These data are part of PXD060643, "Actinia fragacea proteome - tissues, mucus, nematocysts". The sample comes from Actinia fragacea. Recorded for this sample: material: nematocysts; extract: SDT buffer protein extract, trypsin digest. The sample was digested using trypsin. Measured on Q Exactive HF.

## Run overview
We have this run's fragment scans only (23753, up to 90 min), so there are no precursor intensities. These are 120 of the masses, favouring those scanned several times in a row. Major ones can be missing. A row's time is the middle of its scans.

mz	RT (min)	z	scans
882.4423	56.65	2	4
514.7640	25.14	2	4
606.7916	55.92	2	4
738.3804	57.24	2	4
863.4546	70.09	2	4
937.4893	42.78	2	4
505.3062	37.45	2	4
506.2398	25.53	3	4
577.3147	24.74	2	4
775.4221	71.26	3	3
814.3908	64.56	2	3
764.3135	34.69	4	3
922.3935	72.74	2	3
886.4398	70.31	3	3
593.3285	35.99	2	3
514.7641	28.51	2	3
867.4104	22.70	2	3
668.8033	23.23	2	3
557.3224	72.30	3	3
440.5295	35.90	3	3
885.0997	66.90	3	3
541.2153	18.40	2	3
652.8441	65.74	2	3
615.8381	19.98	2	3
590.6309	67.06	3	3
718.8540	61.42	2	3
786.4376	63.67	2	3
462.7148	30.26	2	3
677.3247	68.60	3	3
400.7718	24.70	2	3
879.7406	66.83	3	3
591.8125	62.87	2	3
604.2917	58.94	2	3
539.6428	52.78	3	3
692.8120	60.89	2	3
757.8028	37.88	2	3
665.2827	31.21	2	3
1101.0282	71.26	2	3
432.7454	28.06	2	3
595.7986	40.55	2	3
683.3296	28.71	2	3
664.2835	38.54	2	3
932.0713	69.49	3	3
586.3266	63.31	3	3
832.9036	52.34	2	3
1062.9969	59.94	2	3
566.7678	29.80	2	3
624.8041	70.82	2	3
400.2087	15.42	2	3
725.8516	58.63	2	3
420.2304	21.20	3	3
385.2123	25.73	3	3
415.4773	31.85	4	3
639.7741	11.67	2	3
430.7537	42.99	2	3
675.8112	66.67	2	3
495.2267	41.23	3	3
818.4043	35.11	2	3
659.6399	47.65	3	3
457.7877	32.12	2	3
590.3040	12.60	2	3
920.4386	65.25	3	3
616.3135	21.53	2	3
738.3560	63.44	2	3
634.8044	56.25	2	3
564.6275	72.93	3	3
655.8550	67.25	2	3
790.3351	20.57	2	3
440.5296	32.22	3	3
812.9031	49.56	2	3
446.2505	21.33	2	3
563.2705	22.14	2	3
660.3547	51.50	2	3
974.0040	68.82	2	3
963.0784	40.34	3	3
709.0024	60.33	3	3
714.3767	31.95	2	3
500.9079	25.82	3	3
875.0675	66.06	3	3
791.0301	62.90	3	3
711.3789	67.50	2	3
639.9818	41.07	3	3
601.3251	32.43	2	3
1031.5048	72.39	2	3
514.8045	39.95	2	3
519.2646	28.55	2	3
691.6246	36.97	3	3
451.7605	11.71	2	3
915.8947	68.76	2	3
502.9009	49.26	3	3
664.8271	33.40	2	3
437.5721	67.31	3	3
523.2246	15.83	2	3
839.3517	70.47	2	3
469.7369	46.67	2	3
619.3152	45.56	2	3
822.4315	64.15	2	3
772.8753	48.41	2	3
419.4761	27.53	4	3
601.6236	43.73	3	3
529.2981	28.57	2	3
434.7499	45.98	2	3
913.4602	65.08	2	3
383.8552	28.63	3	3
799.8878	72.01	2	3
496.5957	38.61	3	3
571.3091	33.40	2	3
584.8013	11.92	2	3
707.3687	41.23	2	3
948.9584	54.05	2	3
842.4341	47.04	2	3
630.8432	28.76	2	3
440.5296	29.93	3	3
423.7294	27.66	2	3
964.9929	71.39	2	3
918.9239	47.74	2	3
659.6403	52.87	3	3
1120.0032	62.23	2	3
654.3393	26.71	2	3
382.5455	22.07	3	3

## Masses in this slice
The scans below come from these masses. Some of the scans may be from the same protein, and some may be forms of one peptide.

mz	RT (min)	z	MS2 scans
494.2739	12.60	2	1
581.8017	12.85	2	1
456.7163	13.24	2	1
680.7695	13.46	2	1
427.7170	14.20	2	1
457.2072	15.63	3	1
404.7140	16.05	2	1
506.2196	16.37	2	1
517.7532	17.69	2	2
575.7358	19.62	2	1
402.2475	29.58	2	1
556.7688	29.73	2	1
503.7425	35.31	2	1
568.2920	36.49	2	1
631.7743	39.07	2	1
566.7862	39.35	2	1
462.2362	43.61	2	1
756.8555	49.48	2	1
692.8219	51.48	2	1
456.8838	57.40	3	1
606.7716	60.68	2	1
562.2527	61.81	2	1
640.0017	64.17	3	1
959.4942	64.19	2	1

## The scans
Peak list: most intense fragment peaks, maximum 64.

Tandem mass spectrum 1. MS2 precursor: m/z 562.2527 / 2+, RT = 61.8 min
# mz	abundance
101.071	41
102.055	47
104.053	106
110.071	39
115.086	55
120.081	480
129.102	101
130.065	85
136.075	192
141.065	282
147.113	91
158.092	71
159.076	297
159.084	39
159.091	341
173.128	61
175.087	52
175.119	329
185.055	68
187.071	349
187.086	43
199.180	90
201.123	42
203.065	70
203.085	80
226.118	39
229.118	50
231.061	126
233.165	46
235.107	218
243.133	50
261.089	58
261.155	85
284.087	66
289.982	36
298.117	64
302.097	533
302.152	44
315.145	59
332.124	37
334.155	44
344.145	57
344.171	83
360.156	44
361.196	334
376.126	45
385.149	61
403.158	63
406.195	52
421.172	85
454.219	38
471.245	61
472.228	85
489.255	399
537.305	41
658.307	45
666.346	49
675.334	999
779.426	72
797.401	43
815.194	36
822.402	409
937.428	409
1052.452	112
Interpretation: ADDFWQWR (99%)
Peak annotations:
y_4 675.334
b_3 302.097
immonium F 120.081
y_5 822.402
y_6 937.428
y_3 489.255
b_2 187.071
immonium W 159.091
y_2 361.196
y_1 175.119
a_2 159.076
y_7 1052.452
y_3-NH3 472.228
y_2-NH3 344.171
y_1-NH3 158.092
b_3-H2O 284.087
y_3-H2O 471.245
internal WQ 315.145
y_4-NH3 658.307
internal FW 334.155
immonium Q 101.071
Likely interfering peptide: DDLLEYINK [z=2] - y_1 147.113, b_2 231.061, y_2 261.155, b_3 344.145, y_4 537.305, y_5 666.346, y_6 779.426

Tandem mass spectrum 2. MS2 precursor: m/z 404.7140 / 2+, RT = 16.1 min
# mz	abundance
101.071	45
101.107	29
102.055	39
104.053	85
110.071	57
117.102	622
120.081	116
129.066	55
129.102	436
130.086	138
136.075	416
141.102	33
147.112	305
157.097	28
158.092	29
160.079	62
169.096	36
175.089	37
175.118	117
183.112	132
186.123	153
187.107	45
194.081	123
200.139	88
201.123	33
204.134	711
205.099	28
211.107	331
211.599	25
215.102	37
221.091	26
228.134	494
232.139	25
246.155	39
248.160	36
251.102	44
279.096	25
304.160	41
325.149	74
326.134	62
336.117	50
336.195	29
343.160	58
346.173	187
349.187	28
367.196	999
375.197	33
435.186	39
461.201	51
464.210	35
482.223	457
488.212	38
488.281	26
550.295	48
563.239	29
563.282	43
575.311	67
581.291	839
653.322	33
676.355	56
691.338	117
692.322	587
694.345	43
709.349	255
Interpretation: VQVDYGK (99%)
Peak annotations:
y_3 367.196
y_5 581.291
y_2 204.134
y_6-NH3 692.322
b_2 228.134
y_4 482.223
y_1-H2O 129.102
immonium Y 136.075
b_2-NH3 211.107
y_1 147.112
y_6 709.349
y_6-H2O++ 346.173
y_2-H2O 186.123
y_1-NH3 130.086
y_6-H2O 691.338
a_2 200.139
internal QVD 343.160
internal DYG 336.117
y_2-NH3 187.107
immonium Q 101.071
internal DY-CO 251.102
y_5-H2O 563.282
internal VDYG 435.186
internal VD 215.102
y_4-H2O 464.210
immonium K 101.107
y_3-H2O 349.187
internal YG 221.091
internal DY 279.096

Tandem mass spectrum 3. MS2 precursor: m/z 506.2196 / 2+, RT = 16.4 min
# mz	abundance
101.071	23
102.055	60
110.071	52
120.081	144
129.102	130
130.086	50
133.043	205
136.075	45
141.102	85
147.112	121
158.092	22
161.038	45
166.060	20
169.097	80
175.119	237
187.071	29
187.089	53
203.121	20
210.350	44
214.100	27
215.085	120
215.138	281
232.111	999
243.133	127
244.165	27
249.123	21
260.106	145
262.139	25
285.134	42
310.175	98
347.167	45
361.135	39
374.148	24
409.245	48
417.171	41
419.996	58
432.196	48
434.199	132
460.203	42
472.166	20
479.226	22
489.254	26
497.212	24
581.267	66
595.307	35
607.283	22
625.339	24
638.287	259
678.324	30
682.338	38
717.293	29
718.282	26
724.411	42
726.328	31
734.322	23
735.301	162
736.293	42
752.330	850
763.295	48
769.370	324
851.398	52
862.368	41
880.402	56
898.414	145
Interpretation: C(cam)VNGFSGDR (99%)
Peak annotations:
a_2 232.111
y_7 752.330
y_6 638.287
y_1 175.119
a_1 133.043
y_7-NH3 735.301
b_2 260.106
immonium F 120.081
y_4 434.199
y_5 581.267
y_8 851.398
y_3 347.167
y_4-NH3 417.171
b_3 374.148
p-H2O++ 497.212
y_7-H2O 734.322
y_1-NH3 158.092

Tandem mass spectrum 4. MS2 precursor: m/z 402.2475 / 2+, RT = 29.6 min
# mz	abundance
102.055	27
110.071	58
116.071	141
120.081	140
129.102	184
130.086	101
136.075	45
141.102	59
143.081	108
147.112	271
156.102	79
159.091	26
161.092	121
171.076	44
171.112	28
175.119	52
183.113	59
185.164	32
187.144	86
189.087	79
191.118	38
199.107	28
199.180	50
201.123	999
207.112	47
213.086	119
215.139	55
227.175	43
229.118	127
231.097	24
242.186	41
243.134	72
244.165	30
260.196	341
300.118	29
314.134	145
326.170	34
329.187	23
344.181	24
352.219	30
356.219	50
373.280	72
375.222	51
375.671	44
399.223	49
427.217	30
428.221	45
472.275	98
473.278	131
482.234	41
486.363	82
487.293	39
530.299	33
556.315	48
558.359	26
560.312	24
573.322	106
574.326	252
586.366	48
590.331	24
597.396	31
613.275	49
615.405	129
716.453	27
Interpretation: STEILLK (99%)
Peak annotations:
y_2 260.196
y_1 147.112
y_1-H2O 129.102
y_5 615.405
a_2 161.092
y_1-NH3 130.086
y_4 486.363
b_2 189.087
y_3 373.280
internal EIL 356.219
b_2-H2O 171.076
y_2-H2O 242.186
internal TEI-H2O 326.170
y_5-H2O 597.396
b_3-H2O 300.118
y_6 716.453
immonium E 102.055
internal TEI 344.181

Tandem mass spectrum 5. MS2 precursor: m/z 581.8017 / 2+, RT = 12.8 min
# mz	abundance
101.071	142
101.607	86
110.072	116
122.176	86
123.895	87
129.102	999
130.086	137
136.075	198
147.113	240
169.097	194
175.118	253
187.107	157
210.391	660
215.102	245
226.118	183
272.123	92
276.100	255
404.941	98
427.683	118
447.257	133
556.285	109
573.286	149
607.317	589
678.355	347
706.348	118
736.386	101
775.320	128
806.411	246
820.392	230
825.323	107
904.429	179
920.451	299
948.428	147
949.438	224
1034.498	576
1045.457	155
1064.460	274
Interpretation: KNNQAPTFSR (99%)
Peak annotations:
y_5 607.317
y_9 1034.498
y_6 678.355
y_8 920.451
y_1 175.118
y_7 806.411
b_2-NH3 226.118
p-NH3++ 573.286
immonium Q 101.071
b_5 556.285
Likely interfering peptide: VDENMQTAQK [z=2] - y_1 147.113, b_2 215.102, y_4 447.257, y_7 820.392, y_8 949.438, y_9 1064.460

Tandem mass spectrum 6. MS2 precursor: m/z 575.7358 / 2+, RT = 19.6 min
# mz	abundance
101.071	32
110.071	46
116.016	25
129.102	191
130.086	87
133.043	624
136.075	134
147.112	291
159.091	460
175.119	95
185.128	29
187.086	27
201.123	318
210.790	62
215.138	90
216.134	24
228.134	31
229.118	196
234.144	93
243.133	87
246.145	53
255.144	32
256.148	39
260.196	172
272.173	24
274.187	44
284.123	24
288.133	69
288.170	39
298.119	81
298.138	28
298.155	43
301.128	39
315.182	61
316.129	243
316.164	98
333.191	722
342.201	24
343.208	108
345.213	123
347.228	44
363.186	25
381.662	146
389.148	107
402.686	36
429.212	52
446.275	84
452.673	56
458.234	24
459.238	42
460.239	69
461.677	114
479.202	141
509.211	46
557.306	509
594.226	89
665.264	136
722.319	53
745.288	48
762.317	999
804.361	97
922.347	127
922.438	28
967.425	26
Interpretation: DLC(cam)PADC(cam)SGR (99%)
Peak annotations:
y_7 762.317
immonium C(cam) 133.043
a_2 201.123
b_2 229.118
y_7++ 381.662
y_4 479.202
y_6 665.264
y_8 922.347
y_8++ 461.677
b_3 389.148
y_1 175.119
y_5 594.226
y_8-H2O++ 452.673
y_7-NH3 745.288
y_9-H2O++ 509.211
internal PAD 284.123

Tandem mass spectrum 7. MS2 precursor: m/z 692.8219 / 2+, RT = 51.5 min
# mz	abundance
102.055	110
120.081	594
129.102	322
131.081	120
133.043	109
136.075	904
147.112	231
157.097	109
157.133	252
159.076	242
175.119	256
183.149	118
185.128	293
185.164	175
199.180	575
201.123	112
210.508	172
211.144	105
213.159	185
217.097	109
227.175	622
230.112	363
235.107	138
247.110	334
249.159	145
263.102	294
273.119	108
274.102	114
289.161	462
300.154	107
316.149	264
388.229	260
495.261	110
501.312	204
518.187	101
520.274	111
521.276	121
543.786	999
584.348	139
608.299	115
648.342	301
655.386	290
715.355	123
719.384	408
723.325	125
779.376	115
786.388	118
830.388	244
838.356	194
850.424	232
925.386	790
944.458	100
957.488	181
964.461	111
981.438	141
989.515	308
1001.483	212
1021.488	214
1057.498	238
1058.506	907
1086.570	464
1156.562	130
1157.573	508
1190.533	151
Interpretation: FDTGNMAM(ox)IVGGR (99%)
Peak annotations:
immonium F 120.081
y_3 289.161
y_7 719.384
y_6 648.342
b_2 263.102
y_7-CH4SO 655.386
y_4 388.229
y_1 175.119
y_8 850.424
y_10 1021.488
y_5 501.312
y_10-CH4SO 957.488
y_6-CH4SO 584.348
a_2 235.107
internal DTG 274.102
y_9 964.461
internal TGN 273.119
b_5-NH3 518.187

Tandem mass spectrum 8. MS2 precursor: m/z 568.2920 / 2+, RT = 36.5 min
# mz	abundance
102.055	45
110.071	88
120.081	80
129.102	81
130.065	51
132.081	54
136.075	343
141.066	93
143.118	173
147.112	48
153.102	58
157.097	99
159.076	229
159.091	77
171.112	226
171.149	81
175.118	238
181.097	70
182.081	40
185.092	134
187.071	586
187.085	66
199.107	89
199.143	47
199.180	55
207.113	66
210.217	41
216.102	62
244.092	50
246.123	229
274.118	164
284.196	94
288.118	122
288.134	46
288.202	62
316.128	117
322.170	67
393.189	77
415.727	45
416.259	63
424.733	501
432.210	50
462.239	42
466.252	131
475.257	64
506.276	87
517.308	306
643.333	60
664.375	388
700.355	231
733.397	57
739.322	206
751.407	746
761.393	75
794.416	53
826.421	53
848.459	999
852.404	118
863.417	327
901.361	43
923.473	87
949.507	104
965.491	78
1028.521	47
Interpretation: GETPSFTQIR (99%)
Peak annotations:
y_7 848.459
y_6 751.407
b_2 187.071
y_7++ 424.733
y_5 664.375
y_4 517.308
y_1 175.118
a_2 159.076
internal TP-CO 171.112
internal PS 185.092
y_8-H2O++ 466.252
b_3 288.118
y_8 949.507
internal PS-CO 157.097
internal TP 199.107
immonium F 120.081
internal TP-H2O 181.097
y_8++ 475.257
y_3 416.259
y_2 288.202
y_6-H2O 733.397
y_7-H2O++ 415.727
immonium E 102.055
Likely interfering peptide: SWYGHISMR [z=2] - b_2 274.118, y_3 393.189, y_4 506.276, y_5 643.333, y_6 700.355, y_7 863.417

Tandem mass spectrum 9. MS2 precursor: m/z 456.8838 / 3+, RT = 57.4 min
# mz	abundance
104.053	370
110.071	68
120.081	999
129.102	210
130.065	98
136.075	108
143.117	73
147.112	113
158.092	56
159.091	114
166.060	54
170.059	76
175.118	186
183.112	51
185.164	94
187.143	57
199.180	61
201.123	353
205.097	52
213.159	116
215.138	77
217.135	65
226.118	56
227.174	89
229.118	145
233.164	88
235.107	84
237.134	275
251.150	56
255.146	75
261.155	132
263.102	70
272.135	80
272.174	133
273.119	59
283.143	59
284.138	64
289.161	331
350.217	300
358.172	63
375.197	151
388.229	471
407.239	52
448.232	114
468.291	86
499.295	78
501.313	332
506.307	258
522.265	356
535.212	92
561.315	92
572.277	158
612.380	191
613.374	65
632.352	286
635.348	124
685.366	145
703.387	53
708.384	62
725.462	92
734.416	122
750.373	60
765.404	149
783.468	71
Relative to scan 7, this peptide measures about 16.00 Da lighter. Recurring here: that scan's b_2, y_1, y_3, y_4 and y_5. Shifted by that mass: scan 7's y_6 to 632.352, y_7 to 703.387.
Interpretation: FDTGNMAMIVGGR (99%)
Peak annotations:
immonium F 120.081
y_4 388.229
immonium M 104.053
y_5 501.313
y_3 289.161
y_6 632.352
y_1 175.118
b_5 535.212
a_2 235.107
y_3-NH3 272.135
b_2 263.102
internal TGN 273.119
y_1-NH3 158.092
y_7 703.387

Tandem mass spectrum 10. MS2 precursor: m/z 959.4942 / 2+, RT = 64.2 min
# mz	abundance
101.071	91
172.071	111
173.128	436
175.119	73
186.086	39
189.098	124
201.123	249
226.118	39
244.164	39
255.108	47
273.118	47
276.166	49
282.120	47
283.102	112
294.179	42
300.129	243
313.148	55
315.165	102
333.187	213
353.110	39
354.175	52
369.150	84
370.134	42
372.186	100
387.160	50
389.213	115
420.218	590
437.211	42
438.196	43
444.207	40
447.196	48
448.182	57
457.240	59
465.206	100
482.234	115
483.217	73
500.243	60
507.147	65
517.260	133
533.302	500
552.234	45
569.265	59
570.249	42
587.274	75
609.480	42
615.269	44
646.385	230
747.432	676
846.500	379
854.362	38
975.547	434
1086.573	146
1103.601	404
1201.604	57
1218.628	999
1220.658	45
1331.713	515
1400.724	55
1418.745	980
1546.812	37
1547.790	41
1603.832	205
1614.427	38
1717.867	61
Interpretation: SINGQSLDQEVTLLSGTR (99%)
Peak annotations:
y_11 1218.628
y_13 1418.745
y_7 747.432
y_4 420.218
y_12 1331.713
y_5 533.302
a_2 173.128
y_9 975.547
y_10 1103.601
y_8 846.500
b_2 201.123
internal NGQ 300.129
y_6 646.385
y_3 333.187
y_15 1603.832
y_10-NH3 1086.573
b_5-H2O 482.234
internal NG 172.071
b_3 315.165
b_4 372.186
immonium Q 101.071
b_6 587.274
b_5-NH3 483.217
y_1 175.119
y_16 1717.867
b_5 500.243
b_6-H2O 569.265
y_11-NH3 1201.604
y_13-H2O 1400.724
b_4-H2O 354.175
internal NGQS 387.160
y_2 276.166
internal GQS-H2O 255.108
internal GQS 273.118
b_6-NH3 570.249
internal QSLD 444.207
internal GQ 186.086
y_14 1546.812

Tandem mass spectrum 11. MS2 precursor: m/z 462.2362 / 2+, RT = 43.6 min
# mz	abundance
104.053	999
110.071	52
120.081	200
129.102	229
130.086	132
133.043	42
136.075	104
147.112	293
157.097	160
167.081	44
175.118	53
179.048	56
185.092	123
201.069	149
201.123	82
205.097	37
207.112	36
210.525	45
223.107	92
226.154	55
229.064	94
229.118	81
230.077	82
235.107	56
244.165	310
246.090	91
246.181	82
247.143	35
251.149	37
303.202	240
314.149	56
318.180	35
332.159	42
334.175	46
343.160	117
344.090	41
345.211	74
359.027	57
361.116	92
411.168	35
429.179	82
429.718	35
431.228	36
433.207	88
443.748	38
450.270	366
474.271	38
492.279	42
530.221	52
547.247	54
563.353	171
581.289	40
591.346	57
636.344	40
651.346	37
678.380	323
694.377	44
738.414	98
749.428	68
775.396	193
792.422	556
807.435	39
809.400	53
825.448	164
Interpretation: MNDIFGVK (99%)
Peak annotations:
immonium M 104.053
y_7 792.422
y_4 450.270
y_6 678.380
y_1 147.112
y_3 303.202
y_1-H2O 129.102
immonium F 120.081
y_7-NH3 775.396
y_5 563.353
internal GV 157.097
y_1-NH3 130.086
internal NDI 343.160
b_2-NH3 229.064
b_3 361.116
b_2 246.090
internal DIFG 433.207
internal ND 230.077
y_2 246.181
internal DI-CO 201.123
internal DI 229.118
b_3-NH3 344.090
internal FG 205.097
internal IFG 318.180

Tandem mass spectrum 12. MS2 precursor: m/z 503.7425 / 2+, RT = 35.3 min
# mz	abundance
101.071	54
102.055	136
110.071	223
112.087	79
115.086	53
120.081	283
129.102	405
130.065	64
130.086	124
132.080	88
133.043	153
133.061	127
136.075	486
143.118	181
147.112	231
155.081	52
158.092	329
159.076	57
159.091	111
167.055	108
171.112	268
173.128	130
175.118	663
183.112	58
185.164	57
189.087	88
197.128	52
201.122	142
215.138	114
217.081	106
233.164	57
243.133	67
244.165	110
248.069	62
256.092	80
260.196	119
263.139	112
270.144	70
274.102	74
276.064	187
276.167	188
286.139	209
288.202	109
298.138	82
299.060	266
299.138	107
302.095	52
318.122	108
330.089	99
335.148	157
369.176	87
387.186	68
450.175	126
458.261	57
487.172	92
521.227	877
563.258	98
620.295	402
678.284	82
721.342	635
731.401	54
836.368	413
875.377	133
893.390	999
Interpretation: LGDTVWC(cam)R (99%)
Peak annotations:
y_7 893.390
y_3 521.227
y_1 175.118
y_5 721.342
y_6 836.368
y_4 620.295
y_1-NH3 158.092
b_2 171.112
b_3 286.139
a_2 143.118
y_2 335.148
immonium C(cam) 133.043
internal TV 201.122
y_7-H2O 875.377
internal TV-CO 173.128
immonium W 159.091
y_2-NH3 318.122
internal DT 217.081
internal DT-CO 189.087
b_4-H2O 369.176
internal GDT-H2O 256.092
immonium R-NH3 112.087
internal GDT 274.102
b_4 387.186
internal TV-H2O 183.112

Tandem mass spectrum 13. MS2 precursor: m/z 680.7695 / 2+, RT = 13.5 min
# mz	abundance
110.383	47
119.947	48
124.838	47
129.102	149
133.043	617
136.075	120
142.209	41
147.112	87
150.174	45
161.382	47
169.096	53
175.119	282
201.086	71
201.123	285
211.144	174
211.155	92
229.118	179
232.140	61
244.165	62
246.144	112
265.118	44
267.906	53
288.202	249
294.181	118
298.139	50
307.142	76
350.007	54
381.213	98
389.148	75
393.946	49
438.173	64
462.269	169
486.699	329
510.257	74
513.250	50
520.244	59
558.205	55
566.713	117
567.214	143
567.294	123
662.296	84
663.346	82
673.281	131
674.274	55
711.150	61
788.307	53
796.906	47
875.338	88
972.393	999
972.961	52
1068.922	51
Interpretation: DLC(cam)PSDC(cam)SGHGR (99%)
Peak annotations:
y_9 972.393
immonium C(cam) 133.043
y_9++ 486.699
a_2 201.123
y_1 175.119
b_2 229.118
y_10++ isotope 567.214
y_6 673.281
y_10++ 566.713
y_8 875.338
b_3 389.148
y_8++ 438.173
y_2 232.140
y_10-NH3++ 558.205
y_7 788.307
y_5 513.250

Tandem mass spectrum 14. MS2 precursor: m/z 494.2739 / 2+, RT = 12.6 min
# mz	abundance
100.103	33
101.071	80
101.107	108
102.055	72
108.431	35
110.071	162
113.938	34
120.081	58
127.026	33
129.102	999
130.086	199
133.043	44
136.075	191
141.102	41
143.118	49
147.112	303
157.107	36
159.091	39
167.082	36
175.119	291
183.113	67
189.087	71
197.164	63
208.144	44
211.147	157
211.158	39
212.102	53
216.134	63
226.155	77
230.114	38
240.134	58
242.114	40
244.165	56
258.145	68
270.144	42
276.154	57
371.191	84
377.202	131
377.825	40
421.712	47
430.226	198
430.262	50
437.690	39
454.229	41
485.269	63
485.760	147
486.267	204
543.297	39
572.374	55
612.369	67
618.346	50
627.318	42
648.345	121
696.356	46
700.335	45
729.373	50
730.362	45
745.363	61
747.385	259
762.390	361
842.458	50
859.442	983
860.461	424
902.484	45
Interpretation: KPNSC(cam)LIR (85%)
Peak annotations:
y_7 859.442
y_6 762.390
y_1 175.119
y_7++ 430.226
p-NH3++ 485.760
y_5 648.345
a_1 101.107
b_2 226.155
p-H2O++ 485.269
y_6-NH3 745.363
y_7-NH3++ 421.712
b_6 700.335
immonium C(cam) 133.043
b_2-H2O 208.144
y_1-H2O 157.107

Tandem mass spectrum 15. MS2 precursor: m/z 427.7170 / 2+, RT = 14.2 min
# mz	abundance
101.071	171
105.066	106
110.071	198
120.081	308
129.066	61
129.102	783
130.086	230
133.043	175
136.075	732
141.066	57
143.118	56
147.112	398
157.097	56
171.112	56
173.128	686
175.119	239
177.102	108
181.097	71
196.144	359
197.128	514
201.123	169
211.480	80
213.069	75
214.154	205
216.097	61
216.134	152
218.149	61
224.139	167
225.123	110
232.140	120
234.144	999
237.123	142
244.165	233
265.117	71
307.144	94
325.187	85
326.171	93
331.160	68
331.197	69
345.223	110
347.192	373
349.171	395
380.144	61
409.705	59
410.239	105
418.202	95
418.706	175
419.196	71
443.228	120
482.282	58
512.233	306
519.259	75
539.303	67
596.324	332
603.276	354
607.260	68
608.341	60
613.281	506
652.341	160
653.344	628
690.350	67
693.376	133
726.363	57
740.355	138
Interpretation: QLTYDSK (99%)
Peak annotations:
y_2 234.144
y_1-H2O 129.102
immonium Y 136.075
y_5 613.281
y_1 147.112
y_3 349.171
b_5-H2O 603.276
y_4 512.233
y_1-NH3 130.086
a_2 214.154
p-H2O++ 418.706
a_1 101.071
b_2-H2O 224.139
y_2-H2O 216.134
internal TY-CO 237.123
b_2-NH3 225.123
y_5++ 307.144
b_3-NH3 326.171
b_3-H2O 325.187
internal TY 265.117
y_3-H2O 331.160
internal TYD 380.144
y_6 726.363

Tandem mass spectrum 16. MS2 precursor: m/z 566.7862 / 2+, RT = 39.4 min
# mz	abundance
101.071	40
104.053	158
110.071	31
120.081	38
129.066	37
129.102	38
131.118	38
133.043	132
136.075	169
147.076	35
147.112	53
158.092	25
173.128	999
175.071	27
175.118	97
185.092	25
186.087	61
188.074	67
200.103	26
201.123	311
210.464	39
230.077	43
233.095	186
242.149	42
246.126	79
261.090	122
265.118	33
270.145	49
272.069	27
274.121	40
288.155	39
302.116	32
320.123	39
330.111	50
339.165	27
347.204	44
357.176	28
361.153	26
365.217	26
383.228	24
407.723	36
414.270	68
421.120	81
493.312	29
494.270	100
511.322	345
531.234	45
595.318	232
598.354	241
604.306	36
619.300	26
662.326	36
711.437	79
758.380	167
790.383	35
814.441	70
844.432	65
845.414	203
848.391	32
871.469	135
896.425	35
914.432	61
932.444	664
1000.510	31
Interpretation: SLSSYTFTAR (99%)
Peak annotations:
a_2 173.128
y_8 932.444
b_2 201.123
y_5 595.318
y_7 845.414
immonium Y 136.075
y_6 758.380
y_4 494.270
y_1 175.118
y_8-H2O 914.432
b_3-H2O 270.145
y_3 347.204
b_3 288.155
immonium F 120.081
internal SS-CO 147.076
internal YT 265.118
b_4-H2O 357.176
internal SS 175.071
y_1-NH3 158.092

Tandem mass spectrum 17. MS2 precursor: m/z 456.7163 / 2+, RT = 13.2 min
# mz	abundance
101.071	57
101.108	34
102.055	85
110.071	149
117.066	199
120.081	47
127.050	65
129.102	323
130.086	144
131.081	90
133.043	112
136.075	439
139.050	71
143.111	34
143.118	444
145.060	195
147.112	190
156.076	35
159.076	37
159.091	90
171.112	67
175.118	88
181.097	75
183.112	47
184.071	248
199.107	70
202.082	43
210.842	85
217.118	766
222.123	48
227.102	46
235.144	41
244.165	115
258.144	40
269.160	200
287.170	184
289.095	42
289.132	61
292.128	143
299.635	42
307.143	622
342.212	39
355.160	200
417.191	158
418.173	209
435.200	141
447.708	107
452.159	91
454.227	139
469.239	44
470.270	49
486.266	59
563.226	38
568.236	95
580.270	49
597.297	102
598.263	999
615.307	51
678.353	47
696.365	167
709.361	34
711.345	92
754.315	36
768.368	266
Interpretation: GSGLYQC(cam)K (99%)
Peak annotations:
y_4 598.263
y_2 307.143
internal GL-CO 143.118
immonium Y 136.075
y_1-H2O 129.102
y_6 768.368
b_3-H2O 184.071
y_3-NH3 418.173
a_2 117.066
b_2 145.060
y_1 147.112
y_3-H2O 417.191
y_1-NH3 130.086
internal YQ 292.128
y_3 435.200
immonium C(cam) 133.043
p-H2O++ 447.708
y_5 711.345
internal YQC(cam) 452.159
internal GL 171.112
b_2-H2O 127.050
y_2-H2O 289.132
immonium Q 101.071
b_3 202.082
y_4++ 299.635
internal QC(cam) 289.095
internal SGL 258.144
immonium K 101.108

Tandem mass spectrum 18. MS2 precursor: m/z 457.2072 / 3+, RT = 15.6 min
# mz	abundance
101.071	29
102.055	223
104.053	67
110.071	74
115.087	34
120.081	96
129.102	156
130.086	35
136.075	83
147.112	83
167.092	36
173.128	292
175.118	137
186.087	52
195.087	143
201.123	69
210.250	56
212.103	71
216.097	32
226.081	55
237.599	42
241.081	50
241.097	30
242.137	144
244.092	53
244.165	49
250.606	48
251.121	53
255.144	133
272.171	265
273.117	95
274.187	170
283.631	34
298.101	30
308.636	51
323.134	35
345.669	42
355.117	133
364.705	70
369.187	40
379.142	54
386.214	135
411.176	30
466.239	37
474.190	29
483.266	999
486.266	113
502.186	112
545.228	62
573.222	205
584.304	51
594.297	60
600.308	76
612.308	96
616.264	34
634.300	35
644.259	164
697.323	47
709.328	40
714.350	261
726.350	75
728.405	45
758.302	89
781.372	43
Interpretation: GHC(cam)FAANEPNPR (99%)
Peak annotations:
y_4 483.266
y_2 272.171
immonium E 102.055
b_5 573.222
b_6 644.259
y_4++ 242.137
b_2 195.087
y_1 175.118
y_3 386.214
b_3 355.117
y_2-NH3 255.144
b_4 502.186
y_5 612.308
immonium F 120.081
b_7 758.302
y_6 726.350
immonium H 110.071
internal PN 212.103
a_5 545.228
y_5-H2O 594.297
internal NE-H2O 226.081
internal C(cam)FA 379.142
internal NE 244.092
internal AN 186.087
y_3-NH3 369.187
y_6-NH3 709.328
y_4-NH3 466.239
a_2 167.092
a_6 616.264
internal NE-CO 216.097
a_4 474.190

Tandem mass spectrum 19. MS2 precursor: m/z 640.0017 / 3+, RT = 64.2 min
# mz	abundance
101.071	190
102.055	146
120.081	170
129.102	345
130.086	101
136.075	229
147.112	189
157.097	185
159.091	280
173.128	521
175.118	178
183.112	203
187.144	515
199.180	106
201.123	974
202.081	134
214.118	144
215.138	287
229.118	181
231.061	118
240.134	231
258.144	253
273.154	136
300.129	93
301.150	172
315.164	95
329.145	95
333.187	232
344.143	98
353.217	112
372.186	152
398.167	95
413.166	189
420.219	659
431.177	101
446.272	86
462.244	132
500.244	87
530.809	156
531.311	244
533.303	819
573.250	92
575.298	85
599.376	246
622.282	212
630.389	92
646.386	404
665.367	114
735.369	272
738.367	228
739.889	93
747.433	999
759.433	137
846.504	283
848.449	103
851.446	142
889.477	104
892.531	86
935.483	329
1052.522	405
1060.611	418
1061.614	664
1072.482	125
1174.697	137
The same neutral mass as scan 10, in a different charge state and at about the same time. Shared peaks include that scan's b_5, y_1, y_3, y_4, y_5, y_6, y_7 and y_8.
Interpretation: SINGQSLDQEVTLLSGTR (99%)
Peak annotations:
y_7 747.433
b_2 201.123
y_5 533.303
y_4 420.219
a_2 173.128
y_6 646.386
y_8 846.504
internal LSG 258.144
y_3 333.187
internal LSG-H2O 240.134
b_2-H2O 183.112
immonium Q 101.071
y_1 175.118
b_4 372.186
immonium E 102.055
b_10 1072.482
b_3 315.164
internal NGQ 300.129
b_5 500.244
Likely interfering peptide: DISNLYDEIAK [z=2] - y_1 147.112, b_2 229.118, y_5 575.298, y_6 738.367, y_7 851.446, y_9 1052.522

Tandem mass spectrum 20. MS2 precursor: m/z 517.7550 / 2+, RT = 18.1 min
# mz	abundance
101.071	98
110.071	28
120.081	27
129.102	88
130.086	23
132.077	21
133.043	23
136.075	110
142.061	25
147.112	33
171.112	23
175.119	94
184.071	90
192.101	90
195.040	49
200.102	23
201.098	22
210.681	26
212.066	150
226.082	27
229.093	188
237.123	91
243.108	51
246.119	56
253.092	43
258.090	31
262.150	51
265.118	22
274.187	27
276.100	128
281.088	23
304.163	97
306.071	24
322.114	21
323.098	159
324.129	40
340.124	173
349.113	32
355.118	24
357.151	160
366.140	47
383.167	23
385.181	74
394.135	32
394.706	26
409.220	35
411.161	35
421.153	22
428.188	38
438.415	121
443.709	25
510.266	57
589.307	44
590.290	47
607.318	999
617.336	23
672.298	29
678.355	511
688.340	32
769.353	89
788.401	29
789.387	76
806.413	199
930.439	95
Relative to scan 5, the neutral mass is about 128.09 Da lighter. The peaks in common include scan 5's y_1, y_5, y_6 and y_7. Moved by the same mass: that scan's b_5 to 428.188 (b_4 here).
Interpretation: NNQAPTFSR (99%)
Peak annotations:
y_5 607.318
y_6 678.355
y_7 806.413
b_2 229.093
b_3-NH3 340.124
b_3 357.151
b_2-NH3 212.066
immonium Q 101.071
y_5++ 304.163
y_1 175.119
y_7-NH3 789.387
y_4 510.266
y_2 262.150
internal NQ 243.108
y_5-NH3 590.290
y_5-H2O 589.307
b_4 428.188
y_3 409.220
b_4-NH3 411.161
y_7-H2O 788.401
immonium F 120.081
y_7-H2O++ 394.706
internal QA 200.102
a_2 201.098

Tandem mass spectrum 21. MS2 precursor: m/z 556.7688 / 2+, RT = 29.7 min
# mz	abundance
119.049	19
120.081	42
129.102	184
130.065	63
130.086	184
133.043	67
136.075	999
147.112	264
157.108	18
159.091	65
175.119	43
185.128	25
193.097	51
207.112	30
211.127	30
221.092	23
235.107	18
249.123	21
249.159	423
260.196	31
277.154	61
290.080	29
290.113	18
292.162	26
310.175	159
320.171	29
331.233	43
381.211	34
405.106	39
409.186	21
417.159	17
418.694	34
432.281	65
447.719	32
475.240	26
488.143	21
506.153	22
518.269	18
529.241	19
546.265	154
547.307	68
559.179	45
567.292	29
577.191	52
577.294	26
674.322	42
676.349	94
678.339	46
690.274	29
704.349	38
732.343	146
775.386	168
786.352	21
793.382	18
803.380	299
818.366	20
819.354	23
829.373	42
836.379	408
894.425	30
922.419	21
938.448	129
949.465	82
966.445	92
Interpretation: YLC(cam)EDTALK (98%)
Peak annotations:
immonium Y 136.075
a_2 249.159
y_7 836.379
y_1 147.112
y_1-NH3 130.086
y_1-H2O 129.102
y_6 676.349
y_8 949.465
y_5 547.307
immonium C(cam) 133.043
y_4 432.281
b_2 277.154
y_3 331.233
internal C(cam)ED 405.106
y_7++ 418.694
y_2 260.196
internal C(cam)E 290.080
y_8++ 475.240
internal AL 185.128
y_7-NH3 819.354
internal C(cam)EDT 506.153
a_3 409.186
y_7-H2O 818.366
internal EDTA 417.159

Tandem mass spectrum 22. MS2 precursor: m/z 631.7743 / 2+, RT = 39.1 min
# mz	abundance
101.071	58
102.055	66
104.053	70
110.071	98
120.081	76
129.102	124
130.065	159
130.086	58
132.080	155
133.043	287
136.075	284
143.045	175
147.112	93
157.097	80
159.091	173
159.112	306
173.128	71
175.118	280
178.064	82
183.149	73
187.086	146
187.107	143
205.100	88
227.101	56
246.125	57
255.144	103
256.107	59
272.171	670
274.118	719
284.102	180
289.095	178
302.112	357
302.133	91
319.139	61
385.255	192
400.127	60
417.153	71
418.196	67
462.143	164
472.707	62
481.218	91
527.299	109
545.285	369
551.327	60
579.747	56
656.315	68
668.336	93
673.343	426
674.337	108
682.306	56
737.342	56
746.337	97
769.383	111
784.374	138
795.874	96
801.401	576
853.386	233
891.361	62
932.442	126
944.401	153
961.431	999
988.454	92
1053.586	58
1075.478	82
Interpretation: DWC(cam)QQC(cam)LPR (80%); else DWC(cam)QQC(cam)IPR (20%)
The I/L forms fit the peaks equally well.
Peak annotations under the best match:
y_7 961.431
a_2 274.118
y_2 272.171
y_6 801.401
y_5 673.343
y_4 545.285
b_2 302.112
immonium C(cam) 133.043
y_1 175.118
y_3 385.255
b_2-H2O 284.102
internal C(cam)Q 289.095
immonium W 159.091
b_3 462.143
y_7-NH3 944.401
y_6-NH3 784.374
y_2-NH3 255.144
y_7++ 481.218
internal C(cam)QQ 417.153
y_5-NH3 656.315
y_7-NH3++ 472.707
immonium Q 101.071

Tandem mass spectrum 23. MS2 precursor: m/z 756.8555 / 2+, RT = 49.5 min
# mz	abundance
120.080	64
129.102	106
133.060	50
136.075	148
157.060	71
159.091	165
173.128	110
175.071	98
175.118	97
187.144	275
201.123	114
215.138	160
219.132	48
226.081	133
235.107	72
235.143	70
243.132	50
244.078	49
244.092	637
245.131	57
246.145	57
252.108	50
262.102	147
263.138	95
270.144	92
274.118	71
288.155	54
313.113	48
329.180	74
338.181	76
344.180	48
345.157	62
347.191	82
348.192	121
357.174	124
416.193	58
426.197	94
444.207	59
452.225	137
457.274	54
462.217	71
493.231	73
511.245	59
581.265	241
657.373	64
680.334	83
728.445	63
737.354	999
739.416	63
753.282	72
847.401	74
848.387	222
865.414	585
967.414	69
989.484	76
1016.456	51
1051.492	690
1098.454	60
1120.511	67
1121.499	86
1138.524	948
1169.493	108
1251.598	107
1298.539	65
Interpretation: SSSLSWQGVENYR (99%)
Peak annotations:
y_6 737.354
y_9 1138.524
y_8 1051.492
b_3-H2O 244.092
y_7 865.414
y_4 581.265
y_7-NH3 848.387
immonium W 159.091
immonium Y 136.075
b_3 262.102
y_3 452.225
b_4-H2O 357.174
internal SL 201.123
internal SL-CO 173.128
y_10 1251.598
b_2 175.071
y_1 175.118
internal SSL-H2O 270.144
y_9-NH3 1121.499
y_5 680.334
y_2 338.181
y_7-H2O 847.401
b_5 462.217
b_2-H2O 157.060
internal SW 274.118
y_9-H2O 1120.511
b_5-H2O 444.207
internal SSL 288.155

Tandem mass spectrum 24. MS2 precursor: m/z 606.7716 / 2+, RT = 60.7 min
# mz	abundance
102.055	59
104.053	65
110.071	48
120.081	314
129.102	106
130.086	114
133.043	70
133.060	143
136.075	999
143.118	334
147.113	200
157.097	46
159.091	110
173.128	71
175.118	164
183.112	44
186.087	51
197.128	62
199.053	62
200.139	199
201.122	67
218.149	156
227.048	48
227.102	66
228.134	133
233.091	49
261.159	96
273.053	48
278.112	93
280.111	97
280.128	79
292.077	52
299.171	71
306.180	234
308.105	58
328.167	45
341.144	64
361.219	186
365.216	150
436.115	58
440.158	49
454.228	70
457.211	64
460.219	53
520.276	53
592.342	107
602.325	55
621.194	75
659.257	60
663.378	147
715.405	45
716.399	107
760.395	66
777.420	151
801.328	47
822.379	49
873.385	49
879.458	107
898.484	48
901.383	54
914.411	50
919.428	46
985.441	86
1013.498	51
Interpretation: C(pyrocam)EYNANLFAK (75%)
Peak annotations:
immonium Y 136.075
immonium F 120.081
y_1 147.113
y_2-H2O 200.139
y_2 218.149
y_7 777.420
y_3 365.216
y_6 663.378
y_1-NH3 130.086
y_5 592.342
y_1-H2O 129.102
b_5 621.194
internal ANL 299.171
y_2-NH3 201.122
y_7-NH3 760.395
immonium E 102.055
b_3 436.115
b_2 273.053

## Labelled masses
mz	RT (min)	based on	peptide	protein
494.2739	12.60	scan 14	KPNSC(cam)LIR	von Willebrand factor D and EGF domain-containing protein-like (A0A6P8IUZ9)
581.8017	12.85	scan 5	KNNQAPTFSR	von Willebrand factor D and EGF domain-containing protein-like (A0A6P8IUZ9)
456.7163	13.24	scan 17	GSGLYQC(cam)K	von Willebrand factor D and EGF domain-containing protein-like (A0A6P8IUZ9)
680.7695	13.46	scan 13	DLC(cam)PSDC(cam)SGHGR	von Willebrand factor D and EGF domain-containing protein-like (A0A6P8IUZ9)
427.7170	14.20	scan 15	QLTYDSK	von Willebrand factor D and EGF domain-containing protein-like (A0A6P8IUZ9)
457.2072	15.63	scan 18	GHC(cam)FAANEPNPR	von Willebrand factor D and EGF domain-containing protein-like (A0A6P8IUZ9)
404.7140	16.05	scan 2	VQVDYGK	von Willebrand factor D and EGF domain-containing protein-like (A0A6P8IUZ9)
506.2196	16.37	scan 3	C(cam)VNGFSGDR	von Willebrand factor D and EGF domain-containing protein-like (A0A6P8IUZ9)
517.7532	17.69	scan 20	NNQAPTFSR	von Willebrand factor D and EGF domain-containing protein-like (A0A6P8IUZ9)
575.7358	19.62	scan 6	DLC(cam)PADC(cam)SGR	a variant or close relative of von Willebrand factor D and EGF domain-containing protein-like (A0A6P8IUZ9)
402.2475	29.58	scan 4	STEILLK	von Willebrand factor D and EGF domain-containing protein-like (A0A6P8IUZ9)
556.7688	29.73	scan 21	YLC(cam)EDTALK	von Willebrand factor D and EGF domain-containing protein-like (A0A6P8IUZ9)
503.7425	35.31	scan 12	LGDTVWC(cam)R	von Willebrand factor D and EGF domain-containing protein-like (A0A6P8IUZ9)
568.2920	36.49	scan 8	GETPSFTQIR	von Willebrand factor D and EGF domain-containing protein-like (A0A6P8IUZ9)
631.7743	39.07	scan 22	DWC(cam)QQC(cam)LPR (I or L uncertain)	von Willebrand factor D and EGF domain-containing protein-like (A0A6P8IUZ9)
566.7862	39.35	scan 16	SLSSYTFTAR	von Willebrand factor D and EGF domain-containing protein-like (A0A6P8IUZ9)
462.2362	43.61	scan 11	MNDIFGVK	von Willebrand factor D and EGF domain-containing protein-like (A0A6P8IUZ9)
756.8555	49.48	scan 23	SSSLSWQGVENYR	von Willebrand factor D and EGF domain-containing protein-like (A0A6P8IUZ9)
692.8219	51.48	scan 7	FDTGNMAM(ox)IVGGR	40S ribosomal protein S4 (A0A6P8HDA6)
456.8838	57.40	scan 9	FDTGNMAMIVGGR	40S ribosomal protein S4 (A0A6P8HDA6)
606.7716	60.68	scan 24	C(pyrocam)EYNANLFAK (uncertain)	von Willebrand factor D and EGF domain-containing protein-like (A0A6P8IUZ9), if the peptide is right
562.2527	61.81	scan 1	ADDFWQWR	von Willebrand factor D and EGF domain-containing protein-like (A0A6P8IUZ9)
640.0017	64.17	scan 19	SINGQSLDQEVTLLSGTR	von Willebrand factor D and EGF domain-containing protein-like (A0A6P8IUZ9)
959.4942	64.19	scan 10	SINGQSLDQEVTLLSGTR	von Willebrand factor D and EGF domain-containing protein-like (A0A6P8IUZ9)

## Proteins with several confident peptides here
- Scans 1, 2, 3, 4, 5, 6, 8, 10, 11, 12, 13, 14, 15, 16, 17, 18, 19, 20, 21, 22 and 23: 20 peptides of von Willebrand factor D and EGF domain-containing protein-like (LOC116305156, A0A6P8IUZ9, Actinia tenebrosa) or of its close relatives. Scan 24 may belong here too.